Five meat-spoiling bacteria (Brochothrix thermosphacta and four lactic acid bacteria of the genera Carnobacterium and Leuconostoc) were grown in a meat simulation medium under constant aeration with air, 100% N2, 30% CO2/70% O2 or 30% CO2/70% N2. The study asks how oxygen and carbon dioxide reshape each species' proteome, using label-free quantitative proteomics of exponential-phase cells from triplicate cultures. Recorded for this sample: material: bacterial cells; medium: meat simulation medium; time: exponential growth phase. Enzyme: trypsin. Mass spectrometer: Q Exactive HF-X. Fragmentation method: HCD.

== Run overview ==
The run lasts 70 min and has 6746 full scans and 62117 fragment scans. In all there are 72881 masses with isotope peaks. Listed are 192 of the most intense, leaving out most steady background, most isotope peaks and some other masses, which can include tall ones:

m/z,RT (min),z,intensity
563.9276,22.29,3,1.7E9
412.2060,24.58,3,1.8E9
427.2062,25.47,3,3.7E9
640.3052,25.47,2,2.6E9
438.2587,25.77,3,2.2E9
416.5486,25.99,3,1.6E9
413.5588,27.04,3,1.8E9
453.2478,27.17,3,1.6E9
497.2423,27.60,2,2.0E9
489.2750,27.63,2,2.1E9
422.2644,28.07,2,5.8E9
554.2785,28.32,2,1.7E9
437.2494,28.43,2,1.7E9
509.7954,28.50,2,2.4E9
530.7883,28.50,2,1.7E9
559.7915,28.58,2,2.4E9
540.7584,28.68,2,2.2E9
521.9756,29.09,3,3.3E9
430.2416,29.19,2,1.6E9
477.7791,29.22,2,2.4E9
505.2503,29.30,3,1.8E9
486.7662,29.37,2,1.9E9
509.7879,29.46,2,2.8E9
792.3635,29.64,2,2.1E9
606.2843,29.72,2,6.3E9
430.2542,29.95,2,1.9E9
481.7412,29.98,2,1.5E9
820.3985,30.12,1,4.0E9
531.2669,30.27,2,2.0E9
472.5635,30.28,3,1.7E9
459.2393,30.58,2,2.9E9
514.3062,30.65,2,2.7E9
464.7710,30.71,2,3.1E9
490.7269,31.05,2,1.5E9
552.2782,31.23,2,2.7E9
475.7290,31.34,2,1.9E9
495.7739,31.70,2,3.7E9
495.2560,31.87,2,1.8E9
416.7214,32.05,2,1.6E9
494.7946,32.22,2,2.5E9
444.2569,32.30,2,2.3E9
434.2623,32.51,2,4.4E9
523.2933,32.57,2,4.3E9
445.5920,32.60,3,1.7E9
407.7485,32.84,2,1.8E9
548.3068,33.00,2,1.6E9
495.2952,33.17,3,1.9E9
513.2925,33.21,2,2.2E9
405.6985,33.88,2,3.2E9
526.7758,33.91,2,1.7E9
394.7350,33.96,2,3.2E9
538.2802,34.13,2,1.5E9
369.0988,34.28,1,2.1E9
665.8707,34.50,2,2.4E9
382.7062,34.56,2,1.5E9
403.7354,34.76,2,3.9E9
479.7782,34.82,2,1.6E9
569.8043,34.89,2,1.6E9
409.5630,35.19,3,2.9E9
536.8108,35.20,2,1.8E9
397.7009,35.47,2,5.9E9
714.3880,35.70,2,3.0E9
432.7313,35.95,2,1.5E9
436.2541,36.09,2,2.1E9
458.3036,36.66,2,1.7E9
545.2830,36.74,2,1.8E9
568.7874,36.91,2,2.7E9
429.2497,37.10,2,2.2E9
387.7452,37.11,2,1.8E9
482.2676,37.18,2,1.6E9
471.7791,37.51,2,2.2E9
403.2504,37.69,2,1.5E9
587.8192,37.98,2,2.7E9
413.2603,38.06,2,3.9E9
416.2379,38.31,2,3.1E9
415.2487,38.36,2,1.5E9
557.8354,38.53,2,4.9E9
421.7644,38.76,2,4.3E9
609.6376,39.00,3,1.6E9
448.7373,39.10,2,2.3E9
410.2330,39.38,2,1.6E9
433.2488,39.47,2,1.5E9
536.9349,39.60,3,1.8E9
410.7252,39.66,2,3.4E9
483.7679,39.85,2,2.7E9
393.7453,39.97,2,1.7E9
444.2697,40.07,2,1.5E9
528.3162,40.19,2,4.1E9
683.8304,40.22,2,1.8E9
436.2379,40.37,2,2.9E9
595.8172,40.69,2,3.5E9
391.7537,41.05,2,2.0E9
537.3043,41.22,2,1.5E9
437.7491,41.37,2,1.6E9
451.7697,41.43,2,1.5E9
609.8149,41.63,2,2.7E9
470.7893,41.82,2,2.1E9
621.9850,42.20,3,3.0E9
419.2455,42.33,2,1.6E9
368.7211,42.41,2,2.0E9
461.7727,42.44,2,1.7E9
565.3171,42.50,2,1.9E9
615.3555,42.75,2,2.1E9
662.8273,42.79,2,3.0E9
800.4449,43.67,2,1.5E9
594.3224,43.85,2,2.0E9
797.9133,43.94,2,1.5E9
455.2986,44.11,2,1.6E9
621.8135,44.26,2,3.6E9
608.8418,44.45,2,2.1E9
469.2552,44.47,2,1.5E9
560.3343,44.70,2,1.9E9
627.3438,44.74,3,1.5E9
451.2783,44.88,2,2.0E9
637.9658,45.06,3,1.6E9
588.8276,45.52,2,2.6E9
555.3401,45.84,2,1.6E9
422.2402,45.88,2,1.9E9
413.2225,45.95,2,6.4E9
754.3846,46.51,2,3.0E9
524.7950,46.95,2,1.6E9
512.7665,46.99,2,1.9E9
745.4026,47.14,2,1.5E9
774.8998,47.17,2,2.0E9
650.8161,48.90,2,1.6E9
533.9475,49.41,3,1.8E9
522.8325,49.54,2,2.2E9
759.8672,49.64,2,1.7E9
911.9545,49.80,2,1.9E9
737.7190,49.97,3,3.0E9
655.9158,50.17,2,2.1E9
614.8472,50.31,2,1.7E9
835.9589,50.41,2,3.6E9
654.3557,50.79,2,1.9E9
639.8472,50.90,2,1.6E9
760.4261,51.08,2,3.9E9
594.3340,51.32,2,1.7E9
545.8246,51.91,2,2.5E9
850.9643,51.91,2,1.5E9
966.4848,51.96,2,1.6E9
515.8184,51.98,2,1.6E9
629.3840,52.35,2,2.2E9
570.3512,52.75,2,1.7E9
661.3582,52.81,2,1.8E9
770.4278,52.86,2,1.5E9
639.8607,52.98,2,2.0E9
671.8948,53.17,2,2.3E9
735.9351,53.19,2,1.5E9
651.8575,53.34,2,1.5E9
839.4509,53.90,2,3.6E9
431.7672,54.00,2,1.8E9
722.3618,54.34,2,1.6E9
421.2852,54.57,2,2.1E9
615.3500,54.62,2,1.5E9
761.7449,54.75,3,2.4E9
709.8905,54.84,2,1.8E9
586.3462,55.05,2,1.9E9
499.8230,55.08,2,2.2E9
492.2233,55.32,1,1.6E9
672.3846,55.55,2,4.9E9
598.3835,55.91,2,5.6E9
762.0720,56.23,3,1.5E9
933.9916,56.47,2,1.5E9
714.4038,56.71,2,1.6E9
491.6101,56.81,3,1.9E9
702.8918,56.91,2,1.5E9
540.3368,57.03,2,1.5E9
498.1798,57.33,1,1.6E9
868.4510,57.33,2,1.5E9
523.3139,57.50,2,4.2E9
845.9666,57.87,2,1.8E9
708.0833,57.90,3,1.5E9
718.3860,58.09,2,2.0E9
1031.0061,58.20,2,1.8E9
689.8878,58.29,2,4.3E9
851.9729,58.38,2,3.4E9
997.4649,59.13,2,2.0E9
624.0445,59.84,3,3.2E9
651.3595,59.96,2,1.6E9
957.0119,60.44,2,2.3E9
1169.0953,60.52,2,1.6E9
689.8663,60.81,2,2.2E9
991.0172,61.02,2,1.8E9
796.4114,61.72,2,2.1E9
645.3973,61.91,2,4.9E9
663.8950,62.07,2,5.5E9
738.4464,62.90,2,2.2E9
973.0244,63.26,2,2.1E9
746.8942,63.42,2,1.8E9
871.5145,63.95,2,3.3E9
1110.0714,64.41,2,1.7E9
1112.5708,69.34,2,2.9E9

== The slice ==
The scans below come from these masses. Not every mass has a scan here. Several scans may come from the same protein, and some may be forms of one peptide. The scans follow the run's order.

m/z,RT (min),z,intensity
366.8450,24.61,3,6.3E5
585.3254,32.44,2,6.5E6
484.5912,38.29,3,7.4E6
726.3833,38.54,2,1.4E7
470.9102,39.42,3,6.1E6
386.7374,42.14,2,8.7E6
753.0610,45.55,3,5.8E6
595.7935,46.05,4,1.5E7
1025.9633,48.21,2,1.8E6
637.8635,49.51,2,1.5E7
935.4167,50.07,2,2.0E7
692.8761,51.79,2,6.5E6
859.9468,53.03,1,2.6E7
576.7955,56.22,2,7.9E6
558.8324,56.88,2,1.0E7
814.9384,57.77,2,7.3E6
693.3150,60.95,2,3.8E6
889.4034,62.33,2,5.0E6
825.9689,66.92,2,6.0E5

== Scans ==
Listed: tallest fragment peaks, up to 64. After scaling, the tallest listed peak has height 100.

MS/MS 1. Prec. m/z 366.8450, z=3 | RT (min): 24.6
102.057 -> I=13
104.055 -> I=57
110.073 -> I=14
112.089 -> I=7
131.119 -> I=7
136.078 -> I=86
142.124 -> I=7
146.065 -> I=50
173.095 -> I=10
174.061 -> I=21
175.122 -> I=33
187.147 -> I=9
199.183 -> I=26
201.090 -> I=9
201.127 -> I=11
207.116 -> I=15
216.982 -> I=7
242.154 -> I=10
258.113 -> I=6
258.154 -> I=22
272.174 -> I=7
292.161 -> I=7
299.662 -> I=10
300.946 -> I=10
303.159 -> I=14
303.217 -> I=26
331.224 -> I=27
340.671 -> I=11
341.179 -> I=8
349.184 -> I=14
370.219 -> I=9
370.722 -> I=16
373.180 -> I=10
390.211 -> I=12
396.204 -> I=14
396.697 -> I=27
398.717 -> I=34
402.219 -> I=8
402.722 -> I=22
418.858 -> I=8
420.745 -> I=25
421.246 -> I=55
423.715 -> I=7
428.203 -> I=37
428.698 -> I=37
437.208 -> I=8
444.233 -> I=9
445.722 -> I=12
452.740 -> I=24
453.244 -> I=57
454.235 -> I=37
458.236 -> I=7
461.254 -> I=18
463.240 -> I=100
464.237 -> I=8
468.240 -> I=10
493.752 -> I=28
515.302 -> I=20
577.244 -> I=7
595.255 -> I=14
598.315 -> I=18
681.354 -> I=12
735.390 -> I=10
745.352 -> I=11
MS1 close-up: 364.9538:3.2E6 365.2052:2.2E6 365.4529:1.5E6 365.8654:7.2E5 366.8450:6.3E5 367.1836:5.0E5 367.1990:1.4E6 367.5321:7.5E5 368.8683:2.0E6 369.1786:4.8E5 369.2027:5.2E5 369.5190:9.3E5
Peak identities:
175.122: y(1) +R
331.224: y(2) +R
292.161: y(4)^2 +HD
349.184: y(5)^2 +N
398.717: y(6)^2 +V
463.240: y(7)^2 +E
174.061: b(1) +[Acetyl]-M
340.671: y(5)-NH3^2
454.235: y(7)-H2O^2
146.065: a(1)
102.057: Imm-E
104.055: Imm-M
110.073: Imm-H
112.089: Imm-R-NH3
Top candidate: [Acetyl]-MEVNHDRR (moderate, 80%)

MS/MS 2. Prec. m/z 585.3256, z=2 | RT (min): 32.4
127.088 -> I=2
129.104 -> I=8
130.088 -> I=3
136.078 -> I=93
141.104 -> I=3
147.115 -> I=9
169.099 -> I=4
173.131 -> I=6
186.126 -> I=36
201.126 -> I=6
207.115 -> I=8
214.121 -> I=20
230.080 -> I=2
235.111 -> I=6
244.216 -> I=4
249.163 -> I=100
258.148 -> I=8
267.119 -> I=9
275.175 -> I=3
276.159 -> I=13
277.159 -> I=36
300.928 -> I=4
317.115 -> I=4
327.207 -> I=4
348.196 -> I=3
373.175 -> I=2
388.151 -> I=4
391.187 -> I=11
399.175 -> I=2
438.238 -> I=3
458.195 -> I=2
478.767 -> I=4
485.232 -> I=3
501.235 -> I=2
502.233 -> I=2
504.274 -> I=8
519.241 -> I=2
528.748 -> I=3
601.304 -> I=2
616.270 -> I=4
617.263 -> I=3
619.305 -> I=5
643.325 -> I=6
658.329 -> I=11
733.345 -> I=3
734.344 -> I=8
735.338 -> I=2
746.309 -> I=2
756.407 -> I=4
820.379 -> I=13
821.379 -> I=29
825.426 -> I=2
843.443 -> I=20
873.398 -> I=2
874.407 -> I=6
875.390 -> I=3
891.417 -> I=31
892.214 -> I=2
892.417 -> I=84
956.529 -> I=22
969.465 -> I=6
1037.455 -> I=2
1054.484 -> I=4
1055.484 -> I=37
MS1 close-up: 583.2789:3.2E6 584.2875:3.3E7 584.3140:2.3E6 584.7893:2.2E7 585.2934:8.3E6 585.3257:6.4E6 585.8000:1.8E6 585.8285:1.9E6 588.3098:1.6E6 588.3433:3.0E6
Peak identities:
147.115: y(1) +K
643.325: y(6)
756.407: y(7) +I
843.443: y(8) +S
956.529: y(9) +I
478.767: y(9)^2
214.121: b(2) +NV
327.207: b(3) +I
129.104: y(1)-H2O
130.088: y(1)-NH3
825.426: y(8)-H2O
186.126: a(2)
Top candidate: NVISINTSGHK (very strong, 99%)
Another precursor seems to contribute: IYASNDLDEK/2 at m/z 584.29, with y(2) 276.159, b(2) 277.159, b(3) 348.196, y(3) 391.187, y(4) 504.274, y(5) 619.305, y(6) 733.345, y(7) 820.379, y(8) 891.417, b(8) 892.417, y(9) 1054.484

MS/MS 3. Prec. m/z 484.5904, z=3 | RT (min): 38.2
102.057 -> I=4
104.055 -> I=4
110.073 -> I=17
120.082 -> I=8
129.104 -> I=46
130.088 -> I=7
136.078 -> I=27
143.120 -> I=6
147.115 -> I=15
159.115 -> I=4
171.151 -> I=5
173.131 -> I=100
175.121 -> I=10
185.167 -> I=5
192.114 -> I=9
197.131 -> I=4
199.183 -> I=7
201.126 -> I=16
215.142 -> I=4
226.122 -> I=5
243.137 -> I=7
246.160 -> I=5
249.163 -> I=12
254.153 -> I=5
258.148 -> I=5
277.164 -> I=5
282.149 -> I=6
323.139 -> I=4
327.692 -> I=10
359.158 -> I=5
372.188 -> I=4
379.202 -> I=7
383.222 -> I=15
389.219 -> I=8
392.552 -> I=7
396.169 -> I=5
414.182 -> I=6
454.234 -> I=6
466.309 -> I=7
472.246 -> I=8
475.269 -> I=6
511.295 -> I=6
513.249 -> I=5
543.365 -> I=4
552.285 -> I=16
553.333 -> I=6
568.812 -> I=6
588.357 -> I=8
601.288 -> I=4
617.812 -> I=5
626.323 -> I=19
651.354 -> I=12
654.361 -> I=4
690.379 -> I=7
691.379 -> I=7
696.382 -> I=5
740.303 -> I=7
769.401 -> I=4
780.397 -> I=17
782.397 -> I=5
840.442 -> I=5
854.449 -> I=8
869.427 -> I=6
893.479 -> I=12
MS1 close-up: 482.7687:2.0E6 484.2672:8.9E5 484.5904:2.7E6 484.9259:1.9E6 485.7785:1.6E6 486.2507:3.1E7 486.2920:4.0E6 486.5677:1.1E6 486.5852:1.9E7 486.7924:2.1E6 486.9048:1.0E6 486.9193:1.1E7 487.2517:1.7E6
Peak identities:
147.115: y(1) +K
389.219: y(3) +NQ
552.285: y(4) +Y
651.354: y(5) +V
780.397: y(6) +E
893.479: y(7) +L
511.295: y(8)^2 +K
568.812: y(9)^2 +D
626.323: y(10)^2 +D
201.126: b(2) +SL
129.104: y(1)-H2O
130.088: y(1)-NH3
258.148: y(2)-NH3
617.812: y(10)-NH3^2
173.131: a(2)
215.142: internal-LE-CO
243.137: internal-LE
359.158: internal-DDK
472.246: internal-LDDK
102.057: Imm-E
136.078: Imm-Y
Top candidate: SLDDKLEVYNQK (very strong, 99%)

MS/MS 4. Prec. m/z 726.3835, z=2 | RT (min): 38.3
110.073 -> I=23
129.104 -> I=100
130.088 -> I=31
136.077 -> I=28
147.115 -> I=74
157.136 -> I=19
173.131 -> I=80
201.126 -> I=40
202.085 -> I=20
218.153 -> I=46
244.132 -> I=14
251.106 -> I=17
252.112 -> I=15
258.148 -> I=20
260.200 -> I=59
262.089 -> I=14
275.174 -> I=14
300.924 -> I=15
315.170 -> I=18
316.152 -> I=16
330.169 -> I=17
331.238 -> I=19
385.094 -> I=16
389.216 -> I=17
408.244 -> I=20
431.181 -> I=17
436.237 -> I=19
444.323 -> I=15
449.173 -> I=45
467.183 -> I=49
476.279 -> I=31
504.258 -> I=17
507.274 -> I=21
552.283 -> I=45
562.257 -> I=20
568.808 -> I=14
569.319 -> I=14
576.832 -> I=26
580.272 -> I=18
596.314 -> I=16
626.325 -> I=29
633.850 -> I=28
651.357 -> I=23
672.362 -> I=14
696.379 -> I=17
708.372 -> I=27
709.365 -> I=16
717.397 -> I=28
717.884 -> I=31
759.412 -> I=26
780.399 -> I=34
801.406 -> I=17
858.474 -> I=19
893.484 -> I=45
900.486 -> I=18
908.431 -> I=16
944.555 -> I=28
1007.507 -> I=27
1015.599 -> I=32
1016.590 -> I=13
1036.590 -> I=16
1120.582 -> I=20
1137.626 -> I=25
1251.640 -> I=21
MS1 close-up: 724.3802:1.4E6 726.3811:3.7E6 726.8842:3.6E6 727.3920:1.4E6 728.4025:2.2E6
Same neutral mass as scan 3, at another charge and at about the same time. The peaks in common include that scan's y(1), y(3), y(4), y(5), y(6), y(7), y(9)^2 and y(10)^2.
Peak identities:
147.115: y(1) +K
275.174: y(2) +Q
389.216: y(3) +N
552.283: y(4) +Y
651.357: y(5) +V
780.399: y(6) +E
893.484: y(7) +L
568.808: y(9)^2 +DK
1251.640: y(10) +D
626.325: y(10)^2
201.126: b(2) +SL
316.152: b(3) +D
431.181: b(4) +D
672.362: b(6) +KL
801.406: b(7) +E
900.486: b(8) +V
129.104: y(1)-H2O
130.088: y(1)-NH3
258.148: y(2)-NH3
173.131: a(2)
136.077: Imm-Y
Top candidate: SLDDKLEVYNQK (very strong, 99%)

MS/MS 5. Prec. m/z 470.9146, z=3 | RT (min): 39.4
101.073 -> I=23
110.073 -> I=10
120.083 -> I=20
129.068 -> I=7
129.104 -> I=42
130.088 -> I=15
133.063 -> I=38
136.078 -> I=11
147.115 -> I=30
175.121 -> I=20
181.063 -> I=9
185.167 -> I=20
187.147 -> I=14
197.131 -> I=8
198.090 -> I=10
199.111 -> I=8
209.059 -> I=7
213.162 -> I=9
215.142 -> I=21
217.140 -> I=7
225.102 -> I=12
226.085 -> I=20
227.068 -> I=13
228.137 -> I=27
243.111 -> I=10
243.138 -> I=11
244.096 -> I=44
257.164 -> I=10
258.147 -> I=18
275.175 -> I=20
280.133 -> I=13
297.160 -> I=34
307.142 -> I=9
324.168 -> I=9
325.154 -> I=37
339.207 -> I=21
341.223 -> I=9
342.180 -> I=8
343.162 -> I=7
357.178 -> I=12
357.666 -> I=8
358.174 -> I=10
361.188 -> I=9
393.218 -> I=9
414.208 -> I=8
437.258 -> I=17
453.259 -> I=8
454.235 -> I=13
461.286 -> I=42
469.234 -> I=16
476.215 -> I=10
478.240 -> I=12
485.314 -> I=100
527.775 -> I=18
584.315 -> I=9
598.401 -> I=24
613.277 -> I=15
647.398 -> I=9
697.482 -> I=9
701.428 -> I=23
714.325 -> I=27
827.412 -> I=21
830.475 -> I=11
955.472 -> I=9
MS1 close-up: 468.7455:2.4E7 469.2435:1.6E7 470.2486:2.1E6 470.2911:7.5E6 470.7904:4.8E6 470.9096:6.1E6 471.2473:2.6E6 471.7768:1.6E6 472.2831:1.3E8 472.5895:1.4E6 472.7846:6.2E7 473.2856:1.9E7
Peak identities:
175.121: y(1) +R
361.188: y(3) +AD
476.215: y(4) +D
613.277: y(5) +H
307.142: y(5)^2
714.325: y(6) +T
357.666: y(6)^2
827.412: y(7) +L
414.208: y(7)^2
955.472: y(8) +Q
478.240: y(8)^2
527.775: y(9)^2 +V
244.096: b(2) +DQ
357.178: b(3) +L
584.315: b(5) +VQ
469.234: y(8)-H2O^2
226.085: b(2)-H2O
227.068: b(2)-NH3
341.223: internal-QLV
101.073: Imm-Q
110.073: Imm-H
Top candidate: DQLVQLTHDADR (strong, 90%)

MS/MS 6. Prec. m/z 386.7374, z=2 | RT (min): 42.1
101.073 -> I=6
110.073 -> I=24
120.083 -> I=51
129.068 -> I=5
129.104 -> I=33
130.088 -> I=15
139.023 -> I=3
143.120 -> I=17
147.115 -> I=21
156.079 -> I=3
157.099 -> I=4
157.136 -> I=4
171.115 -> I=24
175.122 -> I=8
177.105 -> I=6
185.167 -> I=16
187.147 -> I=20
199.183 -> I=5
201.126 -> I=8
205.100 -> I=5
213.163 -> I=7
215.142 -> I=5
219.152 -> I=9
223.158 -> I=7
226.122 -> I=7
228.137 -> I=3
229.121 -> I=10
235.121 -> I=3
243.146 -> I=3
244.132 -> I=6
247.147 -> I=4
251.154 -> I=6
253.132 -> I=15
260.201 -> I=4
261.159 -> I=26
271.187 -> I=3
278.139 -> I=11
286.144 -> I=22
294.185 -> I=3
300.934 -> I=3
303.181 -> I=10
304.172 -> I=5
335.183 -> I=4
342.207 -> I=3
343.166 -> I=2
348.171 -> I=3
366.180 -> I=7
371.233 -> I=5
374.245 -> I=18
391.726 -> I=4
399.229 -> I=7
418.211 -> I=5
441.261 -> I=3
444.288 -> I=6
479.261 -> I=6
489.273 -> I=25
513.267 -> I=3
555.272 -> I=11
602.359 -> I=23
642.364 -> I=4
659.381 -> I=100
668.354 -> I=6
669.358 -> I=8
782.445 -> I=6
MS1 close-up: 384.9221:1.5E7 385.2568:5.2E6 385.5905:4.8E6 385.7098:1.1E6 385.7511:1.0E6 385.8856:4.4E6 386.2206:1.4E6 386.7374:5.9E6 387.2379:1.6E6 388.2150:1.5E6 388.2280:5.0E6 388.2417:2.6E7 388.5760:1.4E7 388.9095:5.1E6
Peak identities:
147.115: y(1) +K
261.159: y(2) +N
374.245: y(3) +L
489.273: y(4) +D
602.359: y(5) +L
659.381: y(6) +G
171.115: b(2) +LG
399.229: b(4) +LD
129.104: y(1)-H2O
130.088: y(1)-NH3
243.146: y(2)-H2O
244.132: y(2)-NH3
143.120: a(2)
371.233: a(4)
286.144: internal-GLD
342.207: internal-LDL
343.166: internal-DLN
Top candidate: LGLDLNK (very strong, 98%)

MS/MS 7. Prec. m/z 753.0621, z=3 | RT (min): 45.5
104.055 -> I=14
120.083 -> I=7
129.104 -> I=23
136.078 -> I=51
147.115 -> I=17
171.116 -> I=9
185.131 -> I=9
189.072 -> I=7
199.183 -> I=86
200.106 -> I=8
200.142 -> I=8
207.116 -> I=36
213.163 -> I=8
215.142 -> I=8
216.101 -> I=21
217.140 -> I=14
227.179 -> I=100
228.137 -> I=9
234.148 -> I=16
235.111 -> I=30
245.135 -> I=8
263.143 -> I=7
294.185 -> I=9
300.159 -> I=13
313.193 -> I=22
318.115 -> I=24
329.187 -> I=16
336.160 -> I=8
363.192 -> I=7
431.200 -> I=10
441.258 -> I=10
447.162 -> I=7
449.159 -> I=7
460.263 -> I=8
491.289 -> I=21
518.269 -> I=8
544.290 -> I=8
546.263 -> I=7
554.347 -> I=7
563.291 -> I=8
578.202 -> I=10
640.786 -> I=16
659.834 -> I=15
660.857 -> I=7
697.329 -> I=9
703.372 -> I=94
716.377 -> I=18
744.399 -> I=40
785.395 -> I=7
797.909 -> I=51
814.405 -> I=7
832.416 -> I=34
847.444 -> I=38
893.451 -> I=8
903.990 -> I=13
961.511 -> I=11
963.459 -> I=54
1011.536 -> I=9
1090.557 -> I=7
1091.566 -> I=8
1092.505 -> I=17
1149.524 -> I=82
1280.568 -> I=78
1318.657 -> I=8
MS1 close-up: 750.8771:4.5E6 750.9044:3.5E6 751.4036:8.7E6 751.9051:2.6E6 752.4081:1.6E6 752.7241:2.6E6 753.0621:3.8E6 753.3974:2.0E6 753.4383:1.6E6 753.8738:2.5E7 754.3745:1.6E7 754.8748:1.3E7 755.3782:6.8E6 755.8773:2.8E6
Peak identities:
147.115: y(1) +K
234.148: y(2) +S
363.192: y(3) +E
744.399: y(7)
1318.657: y(12)
659.834: y(12)^2
716.377: y(13)^2 +L
797.909: y(14)^2 +Y
847.444: y(15)^2 +V
903.990: y(16)^2 +L
1011.536: y(18)^2 +TN
235.111: b(2) +YA
336.160: b(3) +T
563.291: b(5) +NL
129.104: y(1)-H2O
546.263: b(5)-NH3
207.116: a(2)
329.187: internal-TNL
136.078: Imm-Y
Top candidate: YATNLVYLTNC[Carbamidomethyl]AKPGQVESK via the M+1 peak (very strong, 99%)

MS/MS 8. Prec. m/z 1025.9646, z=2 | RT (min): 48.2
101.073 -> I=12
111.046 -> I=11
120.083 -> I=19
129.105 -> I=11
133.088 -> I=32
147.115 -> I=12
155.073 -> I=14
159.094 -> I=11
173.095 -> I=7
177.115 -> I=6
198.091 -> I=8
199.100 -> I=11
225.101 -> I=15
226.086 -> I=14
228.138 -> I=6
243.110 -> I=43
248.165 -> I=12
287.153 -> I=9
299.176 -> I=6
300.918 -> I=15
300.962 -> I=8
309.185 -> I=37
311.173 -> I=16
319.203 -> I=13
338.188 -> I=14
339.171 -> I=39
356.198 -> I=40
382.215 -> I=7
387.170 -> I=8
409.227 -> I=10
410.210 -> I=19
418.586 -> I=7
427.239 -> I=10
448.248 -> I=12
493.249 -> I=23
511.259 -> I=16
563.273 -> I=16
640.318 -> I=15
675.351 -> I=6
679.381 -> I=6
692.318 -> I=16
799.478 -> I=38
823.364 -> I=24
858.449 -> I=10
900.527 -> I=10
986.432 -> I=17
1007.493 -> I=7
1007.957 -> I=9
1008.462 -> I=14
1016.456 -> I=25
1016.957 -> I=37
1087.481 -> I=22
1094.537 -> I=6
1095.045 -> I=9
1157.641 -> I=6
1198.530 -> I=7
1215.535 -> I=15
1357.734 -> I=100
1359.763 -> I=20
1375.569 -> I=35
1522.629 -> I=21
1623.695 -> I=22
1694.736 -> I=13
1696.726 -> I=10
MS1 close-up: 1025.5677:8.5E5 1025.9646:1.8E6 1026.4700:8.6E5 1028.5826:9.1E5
Peak identities:
147.115: y(1) +K
248.165: y(2) +T
319.203: y(3) +A
448.248: y(4) +E
563.273: y(5) +D
692.318: y(6) +E
823.364: y(7) +M
986.432: y(8) +Y
1087.481: y(9) +T
1215.535: y(10) +Q
1375.569: y(11) +C[Carbamidomethyl]
1522.629: y(12) +F
1623.695: y(13) +T
1694.736: y(14) +A
243.110: b(2) +QN
356.198: b(3) +L
427.239: b(4) +A
675.351: b(6) +TF
129.105: y(1)-H2O
1198.530: y(10)-NH3
225.101: b(2)-H2O
226.086: b(2)-NH3
338.188: b(3)-H2O
339.171: b(3)-NH3
409.227: b(4)-H2O
410.210: b(4)-NH3
511.259: b(5)-NH3
101.073: a(1)
1016.456: parent-H2O^2
1016.957: parent-NH3^2
173.095: internal-AT
228.138: internal-NL
299.176: internal-NLA
120.083: Imm-F
Top candidate: QNLATFC[Carbamidomethyl]QTYMEDEATK via the M+1 peak (very strong, 99%)

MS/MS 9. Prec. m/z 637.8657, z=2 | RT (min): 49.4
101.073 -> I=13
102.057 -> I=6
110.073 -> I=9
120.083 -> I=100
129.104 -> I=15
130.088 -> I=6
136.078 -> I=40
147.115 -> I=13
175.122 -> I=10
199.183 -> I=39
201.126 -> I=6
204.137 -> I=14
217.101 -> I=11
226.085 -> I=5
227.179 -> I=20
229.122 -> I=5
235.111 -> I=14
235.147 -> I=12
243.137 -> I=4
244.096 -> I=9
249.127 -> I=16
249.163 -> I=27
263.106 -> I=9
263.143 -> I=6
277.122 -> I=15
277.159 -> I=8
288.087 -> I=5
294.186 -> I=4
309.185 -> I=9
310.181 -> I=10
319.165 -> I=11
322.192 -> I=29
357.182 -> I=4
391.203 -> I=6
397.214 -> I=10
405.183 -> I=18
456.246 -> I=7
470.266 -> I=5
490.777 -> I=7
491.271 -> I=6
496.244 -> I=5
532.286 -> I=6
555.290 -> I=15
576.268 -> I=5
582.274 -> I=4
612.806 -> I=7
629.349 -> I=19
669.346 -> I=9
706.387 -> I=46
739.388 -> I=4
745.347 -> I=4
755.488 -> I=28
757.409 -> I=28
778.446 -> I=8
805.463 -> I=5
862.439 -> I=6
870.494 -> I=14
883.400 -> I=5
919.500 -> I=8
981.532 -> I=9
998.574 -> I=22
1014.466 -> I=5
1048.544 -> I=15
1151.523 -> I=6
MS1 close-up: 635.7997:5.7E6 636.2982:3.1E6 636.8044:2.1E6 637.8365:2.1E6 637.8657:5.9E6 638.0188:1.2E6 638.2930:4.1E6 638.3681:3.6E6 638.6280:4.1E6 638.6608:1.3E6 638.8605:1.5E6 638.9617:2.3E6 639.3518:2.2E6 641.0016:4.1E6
Peak identities:
147.115: y(1) +K
310.181: y(2) +Y
496.244: y(4) +AD
706.387: y(6) +PL
805.463: y(7) +V
919.500: y(8) +N
1048.544: y(9) +E
227.179: b(2) +LL
470.266: b(4) +EN
129.104: y(1)-H2O
130.088: y(1)-NH3
199.183: a(2)
629.349: parent-NH3^2
357.182: internal-LEN
397.214: internal-PLAD
102.057: Imm-E
136.078: Imm-Y
Top candidate: LLENVPLADYK (strong, 90%)

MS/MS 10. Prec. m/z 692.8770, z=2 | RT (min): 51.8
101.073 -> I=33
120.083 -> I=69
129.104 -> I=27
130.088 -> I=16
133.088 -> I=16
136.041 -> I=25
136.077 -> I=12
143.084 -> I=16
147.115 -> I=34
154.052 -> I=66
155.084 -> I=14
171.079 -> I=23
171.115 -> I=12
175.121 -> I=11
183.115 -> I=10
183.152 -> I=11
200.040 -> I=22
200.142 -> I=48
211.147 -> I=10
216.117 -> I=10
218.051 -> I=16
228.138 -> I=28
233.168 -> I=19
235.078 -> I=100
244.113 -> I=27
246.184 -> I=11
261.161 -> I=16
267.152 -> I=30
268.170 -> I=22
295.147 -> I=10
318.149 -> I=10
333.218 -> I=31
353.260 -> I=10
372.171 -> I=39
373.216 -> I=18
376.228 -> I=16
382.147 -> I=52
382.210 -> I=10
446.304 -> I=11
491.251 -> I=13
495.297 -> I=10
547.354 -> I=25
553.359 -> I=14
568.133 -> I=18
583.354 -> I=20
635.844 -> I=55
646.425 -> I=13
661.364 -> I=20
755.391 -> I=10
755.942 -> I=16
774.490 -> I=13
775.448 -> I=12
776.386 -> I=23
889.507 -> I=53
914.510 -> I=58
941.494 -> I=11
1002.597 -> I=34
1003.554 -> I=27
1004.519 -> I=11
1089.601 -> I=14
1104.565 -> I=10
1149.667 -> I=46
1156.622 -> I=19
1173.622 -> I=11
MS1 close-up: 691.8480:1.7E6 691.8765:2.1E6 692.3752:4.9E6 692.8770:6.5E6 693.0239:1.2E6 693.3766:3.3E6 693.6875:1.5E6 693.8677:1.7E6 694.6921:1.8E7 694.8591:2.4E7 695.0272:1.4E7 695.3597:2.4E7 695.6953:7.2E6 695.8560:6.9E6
Peak identities:
147.115: y(1) +K
246.184: y(2) +V
333.218: y(3) +S
446.304: y(4) +I
547.354: y(5) +T
646.425: y(6) +V
774.490: y(7) +Q
889.507: y(8) +D
1002.597: y(9) +L
1149.667: y(10) +F
235.078: b(2) +SM[Oxidation]
382.147: b(3) +F
129.104: y(1)-H2O
130.088: y(1)-NH3
171.079: b(2)-CH4SO
318.149: b(3)-CH4SO
101.073: Imm-Q
120.083: Imm-F
Top candidate: SM[Oxidation]FLDQVTISVK via the M+1 peak (strong, 90%)

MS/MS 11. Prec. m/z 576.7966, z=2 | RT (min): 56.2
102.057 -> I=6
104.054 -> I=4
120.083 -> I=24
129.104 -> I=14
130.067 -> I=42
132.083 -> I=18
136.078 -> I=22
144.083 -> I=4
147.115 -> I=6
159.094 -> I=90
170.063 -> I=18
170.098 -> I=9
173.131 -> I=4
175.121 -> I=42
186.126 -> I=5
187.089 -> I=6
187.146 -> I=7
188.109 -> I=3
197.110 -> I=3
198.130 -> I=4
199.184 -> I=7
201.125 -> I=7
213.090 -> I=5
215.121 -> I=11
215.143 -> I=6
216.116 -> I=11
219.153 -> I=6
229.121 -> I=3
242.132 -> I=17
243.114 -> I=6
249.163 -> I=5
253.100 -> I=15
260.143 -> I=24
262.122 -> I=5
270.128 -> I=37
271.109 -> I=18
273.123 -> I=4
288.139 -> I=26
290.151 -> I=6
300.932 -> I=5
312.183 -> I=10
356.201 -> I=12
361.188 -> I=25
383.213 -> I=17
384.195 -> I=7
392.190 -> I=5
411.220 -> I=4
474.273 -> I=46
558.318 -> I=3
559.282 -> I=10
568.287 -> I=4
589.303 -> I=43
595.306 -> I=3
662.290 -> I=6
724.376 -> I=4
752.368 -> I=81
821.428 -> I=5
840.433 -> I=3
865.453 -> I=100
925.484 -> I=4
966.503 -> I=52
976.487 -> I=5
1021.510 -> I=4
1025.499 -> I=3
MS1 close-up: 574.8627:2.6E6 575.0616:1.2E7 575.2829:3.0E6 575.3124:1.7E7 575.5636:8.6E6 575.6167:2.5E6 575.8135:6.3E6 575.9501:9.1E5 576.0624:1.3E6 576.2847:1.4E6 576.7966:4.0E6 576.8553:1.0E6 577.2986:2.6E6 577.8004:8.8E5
Peak identities:
175.121: y(1) +R
290.151: y(2) +D
361.188: y(3) +A
474.273: y(4) +L
589.303: y(5) +D
752.368: y(6) +Y
865.453: y(7) +L
966.503: y(8) +T
288.139: b(2) +WT
273.123: y(2)-NH3
270.128: b(2)-H2O
383.213: b(3)-H2O
260.143: a(2)
568.287: parent-NH3^2
187.146: internal-TL-CO
201.125: internal-DL-CO
215.143: internal-TL
229.121: internal-DL
392.190: internal-LYD
136.078: Imm-Y
159.094: Imm-W
Top candidate: WTLYDLADR (very strong, 99%)

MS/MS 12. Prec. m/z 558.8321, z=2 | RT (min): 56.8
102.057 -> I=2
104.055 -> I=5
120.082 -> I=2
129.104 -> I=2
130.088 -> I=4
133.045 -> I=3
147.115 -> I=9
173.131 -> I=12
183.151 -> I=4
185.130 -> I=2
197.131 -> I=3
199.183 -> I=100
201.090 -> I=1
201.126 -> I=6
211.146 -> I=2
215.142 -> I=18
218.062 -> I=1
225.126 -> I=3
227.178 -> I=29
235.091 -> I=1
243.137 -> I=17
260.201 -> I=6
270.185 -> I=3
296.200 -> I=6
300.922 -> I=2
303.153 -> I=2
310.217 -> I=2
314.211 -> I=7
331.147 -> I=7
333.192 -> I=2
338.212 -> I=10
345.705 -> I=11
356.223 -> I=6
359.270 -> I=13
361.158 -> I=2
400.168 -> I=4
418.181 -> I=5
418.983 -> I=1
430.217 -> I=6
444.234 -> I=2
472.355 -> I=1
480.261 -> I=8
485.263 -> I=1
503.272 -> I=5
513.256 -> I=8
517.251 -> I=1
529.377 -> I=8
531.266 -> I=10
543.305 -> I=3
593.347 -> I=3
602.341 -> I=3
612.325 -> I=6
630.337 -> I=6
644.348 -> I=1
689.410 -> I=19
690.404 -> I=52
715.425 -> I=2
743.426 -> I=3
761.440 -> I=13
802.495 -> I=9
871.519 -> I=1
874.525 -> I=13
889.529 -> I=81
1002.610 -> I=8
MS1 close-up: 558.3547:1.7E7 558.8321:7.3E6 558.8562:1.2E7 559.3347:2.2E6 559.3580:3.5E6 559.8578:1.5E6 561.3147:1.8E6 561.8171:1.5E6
Peak identities:
333.192: y(3) +GTR
480.261: y(4) +F
593.347: y(5) +I
690.404: y(6) +P
345.705: y(6)^2
761.440: y(7) +A
874.525: y(8) +L
243.137: b(2) +EL
356.223: b(3) +L
743.426: y(7)-H2O
225.126: b(2)-H2O
338.212: b(3)-H2O
102.057: a(1)
215.142: a(2)
120.082: Imm-F
Top candidate: ELLAPIFGTR (very strong, 99%)
Another precursor seems to contribute: IISLC[Carbamidomethyl]GIVIK/2 at m/z 558.36, with y(1) 147.115, b(2) 227.178, y(2) 260.201, b(3) 314.211, y(3) 359.270, y(4) 472.355, y(5) 529.377, b(6) 644.348, y(6) 689.410, y(7) 802.495, y(8) 889.529, y(9) 1002.610

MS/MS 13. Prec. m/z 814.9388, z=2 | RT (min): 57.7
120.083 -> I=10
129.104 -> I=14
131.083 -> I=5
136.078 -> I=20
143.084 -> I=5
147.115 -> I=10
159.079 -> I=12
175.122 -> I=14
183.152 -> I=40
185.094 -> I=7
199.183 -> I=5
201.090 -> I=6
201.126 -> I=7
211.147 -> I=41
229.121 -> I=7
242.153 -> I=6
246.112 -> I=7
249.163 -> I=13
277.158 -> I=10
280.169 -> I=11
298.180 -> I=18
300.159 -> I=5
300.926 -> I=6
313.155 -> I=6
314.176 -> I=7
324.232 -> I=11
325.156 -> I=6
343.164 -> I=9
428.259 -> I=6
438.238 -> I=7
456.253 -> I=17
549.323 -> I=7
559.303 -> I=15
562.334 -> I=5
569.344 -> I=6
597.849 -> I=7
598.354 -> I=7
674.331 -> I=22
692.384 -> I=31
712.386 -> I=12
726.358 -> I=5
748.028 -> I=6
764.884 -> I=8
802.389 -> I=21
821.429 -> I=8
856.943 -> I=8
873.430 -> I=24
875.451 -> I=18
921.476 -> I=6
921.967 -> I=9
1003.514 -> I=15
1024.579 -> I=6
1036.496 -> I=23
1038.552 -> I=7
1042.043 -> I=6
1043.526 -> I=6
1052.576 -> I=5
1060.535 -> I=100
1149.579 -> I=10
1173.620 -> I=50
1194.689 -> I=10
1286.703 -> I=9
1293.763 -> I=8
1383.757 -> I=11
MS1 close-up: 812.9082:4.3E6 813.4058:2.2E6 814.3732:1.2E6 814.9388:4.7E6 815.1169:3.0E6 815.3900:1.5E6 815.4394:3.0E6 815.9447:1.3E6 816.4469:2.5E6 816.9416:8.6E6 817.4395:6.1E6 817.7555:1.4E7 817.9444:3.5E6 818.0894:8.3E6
Peak identities:
175.122: y(1) +R
549.323: y(4) +NFL
712.386: y(5) +Y
875.451: y(6) +Y
1003.514: y(7) +Q
1060.535: y(8) +G
1173.620: y(9) +I
1286.703: y(10) +I
1383.757: y(11) +P
692.384: y(11)^2
159.079: b(2) +SA
246.112: b(3) +S
343.164: b(4) +P
456.253: b(5) +I
569.344: b(6) +I
325.156: b(4)-H2O
438.238: b(5)-H2O
131.083: a(2)
428.259: a(5)
183.152: internal-PI-CO
185.094: internal-SP
211.147: internal-PI
280.169: internal-SPI-H2O
298.180: internal-SPI
324.232: internal-PII
120.083: Imm-F
136.078: Imm-Y
Top candidate: SASPIIGQYYNFLR (very strong, 99%)

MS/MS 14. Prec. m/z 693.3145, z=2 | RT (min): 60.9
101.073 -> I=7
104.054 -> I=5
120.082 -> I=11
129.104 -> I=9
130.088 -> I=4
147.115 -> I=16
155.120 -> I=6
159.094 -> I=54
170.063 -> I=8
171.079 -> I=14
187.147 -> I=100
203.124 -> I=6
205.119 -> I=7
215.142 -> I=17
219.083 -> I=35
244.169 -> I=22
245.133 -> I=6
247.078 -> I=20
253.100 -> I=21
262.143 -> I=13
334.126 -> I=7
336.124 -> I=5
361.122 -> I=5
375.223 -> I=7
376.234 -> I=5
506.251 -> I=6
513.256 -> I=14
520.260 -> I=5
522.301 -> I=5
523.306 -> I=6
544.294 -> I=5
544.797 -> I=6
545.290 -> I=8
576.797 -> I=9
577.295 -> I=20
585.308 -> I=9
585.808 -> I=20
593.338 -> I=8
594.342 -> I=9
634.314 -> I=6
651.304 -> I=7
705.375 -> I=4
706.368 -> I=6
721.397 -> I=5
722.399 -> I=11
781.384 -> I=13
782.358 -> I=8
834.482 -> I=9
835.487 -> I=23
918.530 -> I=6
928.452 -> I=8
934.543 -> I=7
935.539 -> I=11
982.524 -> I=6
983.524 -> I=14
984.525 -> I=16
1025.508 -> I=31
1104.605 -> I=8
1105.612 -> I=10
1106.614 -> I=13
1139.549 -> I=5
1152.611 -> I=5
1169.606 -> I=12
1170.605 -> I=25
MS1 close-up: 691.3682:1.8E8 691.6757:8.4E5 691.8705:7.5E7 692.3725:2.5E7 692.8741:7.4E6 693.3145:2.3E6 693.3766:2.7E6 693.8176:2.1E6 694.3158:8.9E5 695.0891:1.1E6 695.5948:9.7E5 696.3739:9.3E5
Peak identities:
147.115: y(1) +K
244.169: y(2) +P
506.251: y(4) +MM
634.314: y(5) +Q
781.384: y(6) +F
928.452: y(7) +F
1025.508: y(8) +P
513.256: y(8)^2
1139.549: y(9) +N
247.078: b(2) +DM
361.122: b(3) +N
129.104: y(1)-H2O
130.088: y(1)-NH3
219.083: a(2)
520.260: internal-PFFQ
651.304: internal-PFFQM
101.073: Imm-Q
104.054: Imm-M
120.082: Imm-F
Top candidate: DMNPFFQMMPK (very strong, 99%)

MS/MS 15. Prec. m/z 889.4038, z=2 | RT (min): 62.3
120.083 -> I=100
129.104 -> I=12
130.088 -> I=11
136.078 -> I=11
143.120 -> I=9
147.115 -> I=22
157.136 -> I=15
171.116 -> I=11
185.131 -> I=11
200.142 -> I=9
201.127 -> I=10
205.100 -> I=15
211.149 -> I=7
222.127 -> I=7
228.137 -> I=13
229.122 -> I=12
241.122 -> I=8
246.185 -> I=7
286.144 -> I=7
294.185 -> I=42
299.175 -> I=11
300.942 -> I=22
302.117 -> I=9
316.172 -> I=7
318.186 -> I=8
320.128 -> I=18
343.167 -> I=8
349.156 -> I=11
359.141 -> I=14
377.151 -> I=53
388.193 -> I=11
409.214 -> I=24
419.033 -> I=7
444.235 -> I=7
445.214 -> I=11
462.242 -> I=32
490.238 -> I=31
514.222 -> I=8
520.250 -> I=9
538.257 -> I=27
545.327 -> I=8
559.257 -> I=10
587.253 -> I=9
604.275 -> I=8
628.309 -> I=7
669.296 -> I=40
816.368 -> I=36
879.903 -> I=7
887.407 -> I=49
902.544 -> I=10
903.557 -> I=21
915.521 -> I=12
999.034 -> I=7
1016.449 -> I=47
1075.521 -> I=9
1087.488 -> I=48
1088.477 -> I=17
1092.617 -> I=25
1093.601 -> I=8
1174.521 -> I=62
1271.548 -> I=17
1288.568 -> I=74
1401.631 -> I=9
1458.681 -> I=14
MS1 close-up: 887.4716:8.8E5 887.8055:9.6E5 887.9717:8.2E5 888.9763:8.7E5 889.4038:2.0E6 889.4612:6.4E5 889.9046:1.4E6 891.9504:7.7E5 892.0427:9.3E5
Peak identities:
147.115: y(1) +K
294.185: y(2) +F
409.214: y(3) +D
538.257: y(4) +E
669.296: y(5) +M
816.368: y(6) +F
887.407: y(7) +A
1016.449: y(8) +E
1087.488: y(9) +A
1174.521: y(10) +S
1288.568: y(11) +N
1458.681: y(13) +GL
320.128: b(3) +GDF
377.151: b(4) +G
490.238: b(5) +L
604.275: b(6) +N
129.104: y(1)-H2O
130.088: y(1)-NH3
520.250: y(4)-H2O
1271.548: y(11)-NH3
302.117: b(3)-H2O
359.141: b(4)-H2O
587.253: b(6)-NH3
349.156: a(4)
462.242: a(5)
143.120: internal-GL-CO
171.116: internal-GL
200.142: internal-LN-CO
205.100: internal-FG
228.137: internal-LN
318.186: internal-FGL
120.083: Imm-F
Top candidate: GDFGLNSAEAFMEDFK (very strong, 99%)

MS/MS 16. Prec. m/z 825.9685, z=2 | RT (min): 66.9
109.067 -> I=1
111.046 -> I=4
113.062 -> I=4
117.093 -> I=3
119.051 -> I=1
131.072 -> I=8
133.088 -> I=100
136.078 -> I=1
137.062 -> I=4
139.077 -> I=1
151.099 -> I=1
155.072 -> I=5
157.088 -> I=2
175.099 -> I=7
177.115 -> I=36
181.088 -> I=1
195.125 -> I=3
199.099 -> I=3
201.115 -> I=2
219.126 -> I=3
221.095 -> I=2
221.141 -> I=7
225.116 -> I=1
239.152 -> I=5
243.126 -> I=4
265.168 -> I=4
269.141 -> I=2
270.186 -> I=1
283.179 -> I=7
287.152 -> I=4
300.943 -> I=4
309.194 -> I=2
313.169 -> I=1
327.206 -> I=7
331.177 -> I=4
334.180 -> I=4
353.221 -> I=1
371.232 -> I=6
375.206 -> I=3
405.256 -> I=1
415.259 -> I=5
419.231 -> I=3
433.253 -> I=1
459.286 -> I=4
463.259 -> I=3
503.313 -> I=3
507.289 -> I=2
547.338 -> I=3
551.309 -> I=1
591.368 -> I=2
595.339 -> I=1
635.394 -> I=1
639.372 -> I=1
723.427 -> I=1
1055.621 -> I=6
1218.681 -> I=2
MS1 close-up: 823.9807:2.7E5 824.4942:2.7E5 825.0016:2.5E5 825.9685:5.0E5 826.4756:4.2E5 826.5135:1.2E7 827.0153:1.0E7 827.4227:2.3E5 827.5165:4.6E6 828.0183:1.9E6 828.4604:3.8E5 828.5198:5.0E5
Peak identities:
1055.621: y(9)
1218.681: y(10) +Y
221.095: b(2) +YG
334.180: b(3) +L
433.253: b(4) +V
405.256: a(4)
136.078: Imm-Y
Top candidate: YGLVYPGIGWIVWK (strong, 90%)

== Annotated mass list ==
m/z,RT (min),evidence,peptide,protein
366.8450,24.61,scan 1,[Acetyl]-MEVNHDRR (uncertain),"kup, if the peptide is right"
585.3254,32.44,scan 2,NVISINTSGHK,Glutamate decarboxylase (A0A2R8A1L6)
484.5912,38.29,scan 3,SLDDKLEVYNQK,Glutamate decarboxylase (A0A2R8A1L6)
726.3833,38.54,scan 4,SLDDKLEVYNQK,Glutamate decarboxylase (A0A2R8A1L6)
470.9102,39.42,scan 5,DQLVQLTHDADR,kup
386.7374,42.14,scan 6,LGLDLNK,Glutamate decarboxylase (A0A2R8A1L6)
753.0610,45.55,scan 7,YATNLVYLTNC[Carbamidomethyl]AKPGQVESK via the M+1 peak,kup
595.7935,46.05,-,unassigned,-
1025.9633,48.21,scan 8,QNLATFC[Carbamidomethyl]QTYMEDEATK via the M+1 peak,Glutamate decarboxylase (A0A2R8A1L6)
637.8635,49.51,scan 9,LLENVPLADYK,kup
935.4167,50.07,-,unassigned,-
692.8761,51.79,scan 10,SM[Oxidation]FLDQVTISVK via the M+1 peak,obgE
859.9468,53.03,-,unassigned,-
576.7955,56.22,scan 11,WTLYDLADR,Glutamate decarboxylase (A0A2R8A1L6)
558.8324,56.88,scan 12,ELLAPIFGTR,Glutamate decarboxylase (A0A2R8A1L6)
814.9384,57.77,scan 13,SASPIIGQYYNFLR,Glutamate decarboxylase (A0A2R8A1L6)
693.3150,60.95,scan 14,DMNPFFQMMPK,kup
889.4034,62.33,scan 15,GDFGLNSAEAFMEDFK,Glutamate decarboxylase (A0A2R8A1L6)
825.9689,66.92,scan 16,YGLVYPGIGWIVWK,Glutamate decarboxylase (A0A2R8A1L6)

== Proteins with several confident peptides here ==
- Scans 2, 3, 4, 6, 8, 11, 12, 13, 15 and 16: 9 peptides of Glutamate decarboxylase (CKN69_11410, A0A2R8A1L6). These scans cover residues 13-22, 59-75, 147-153, 224-235, 268-292, 322-335, 388-396 and 425-440 of its 466 residues.
- Scans 5, 7, 9 and 14: 4 peptides of Probable potassium transport system protein Kup (kup, A0AAW8RI93). These scans cover residues 288-298, 463-485 and 488-507 of its 669 residues. Scan 1 may belong here too.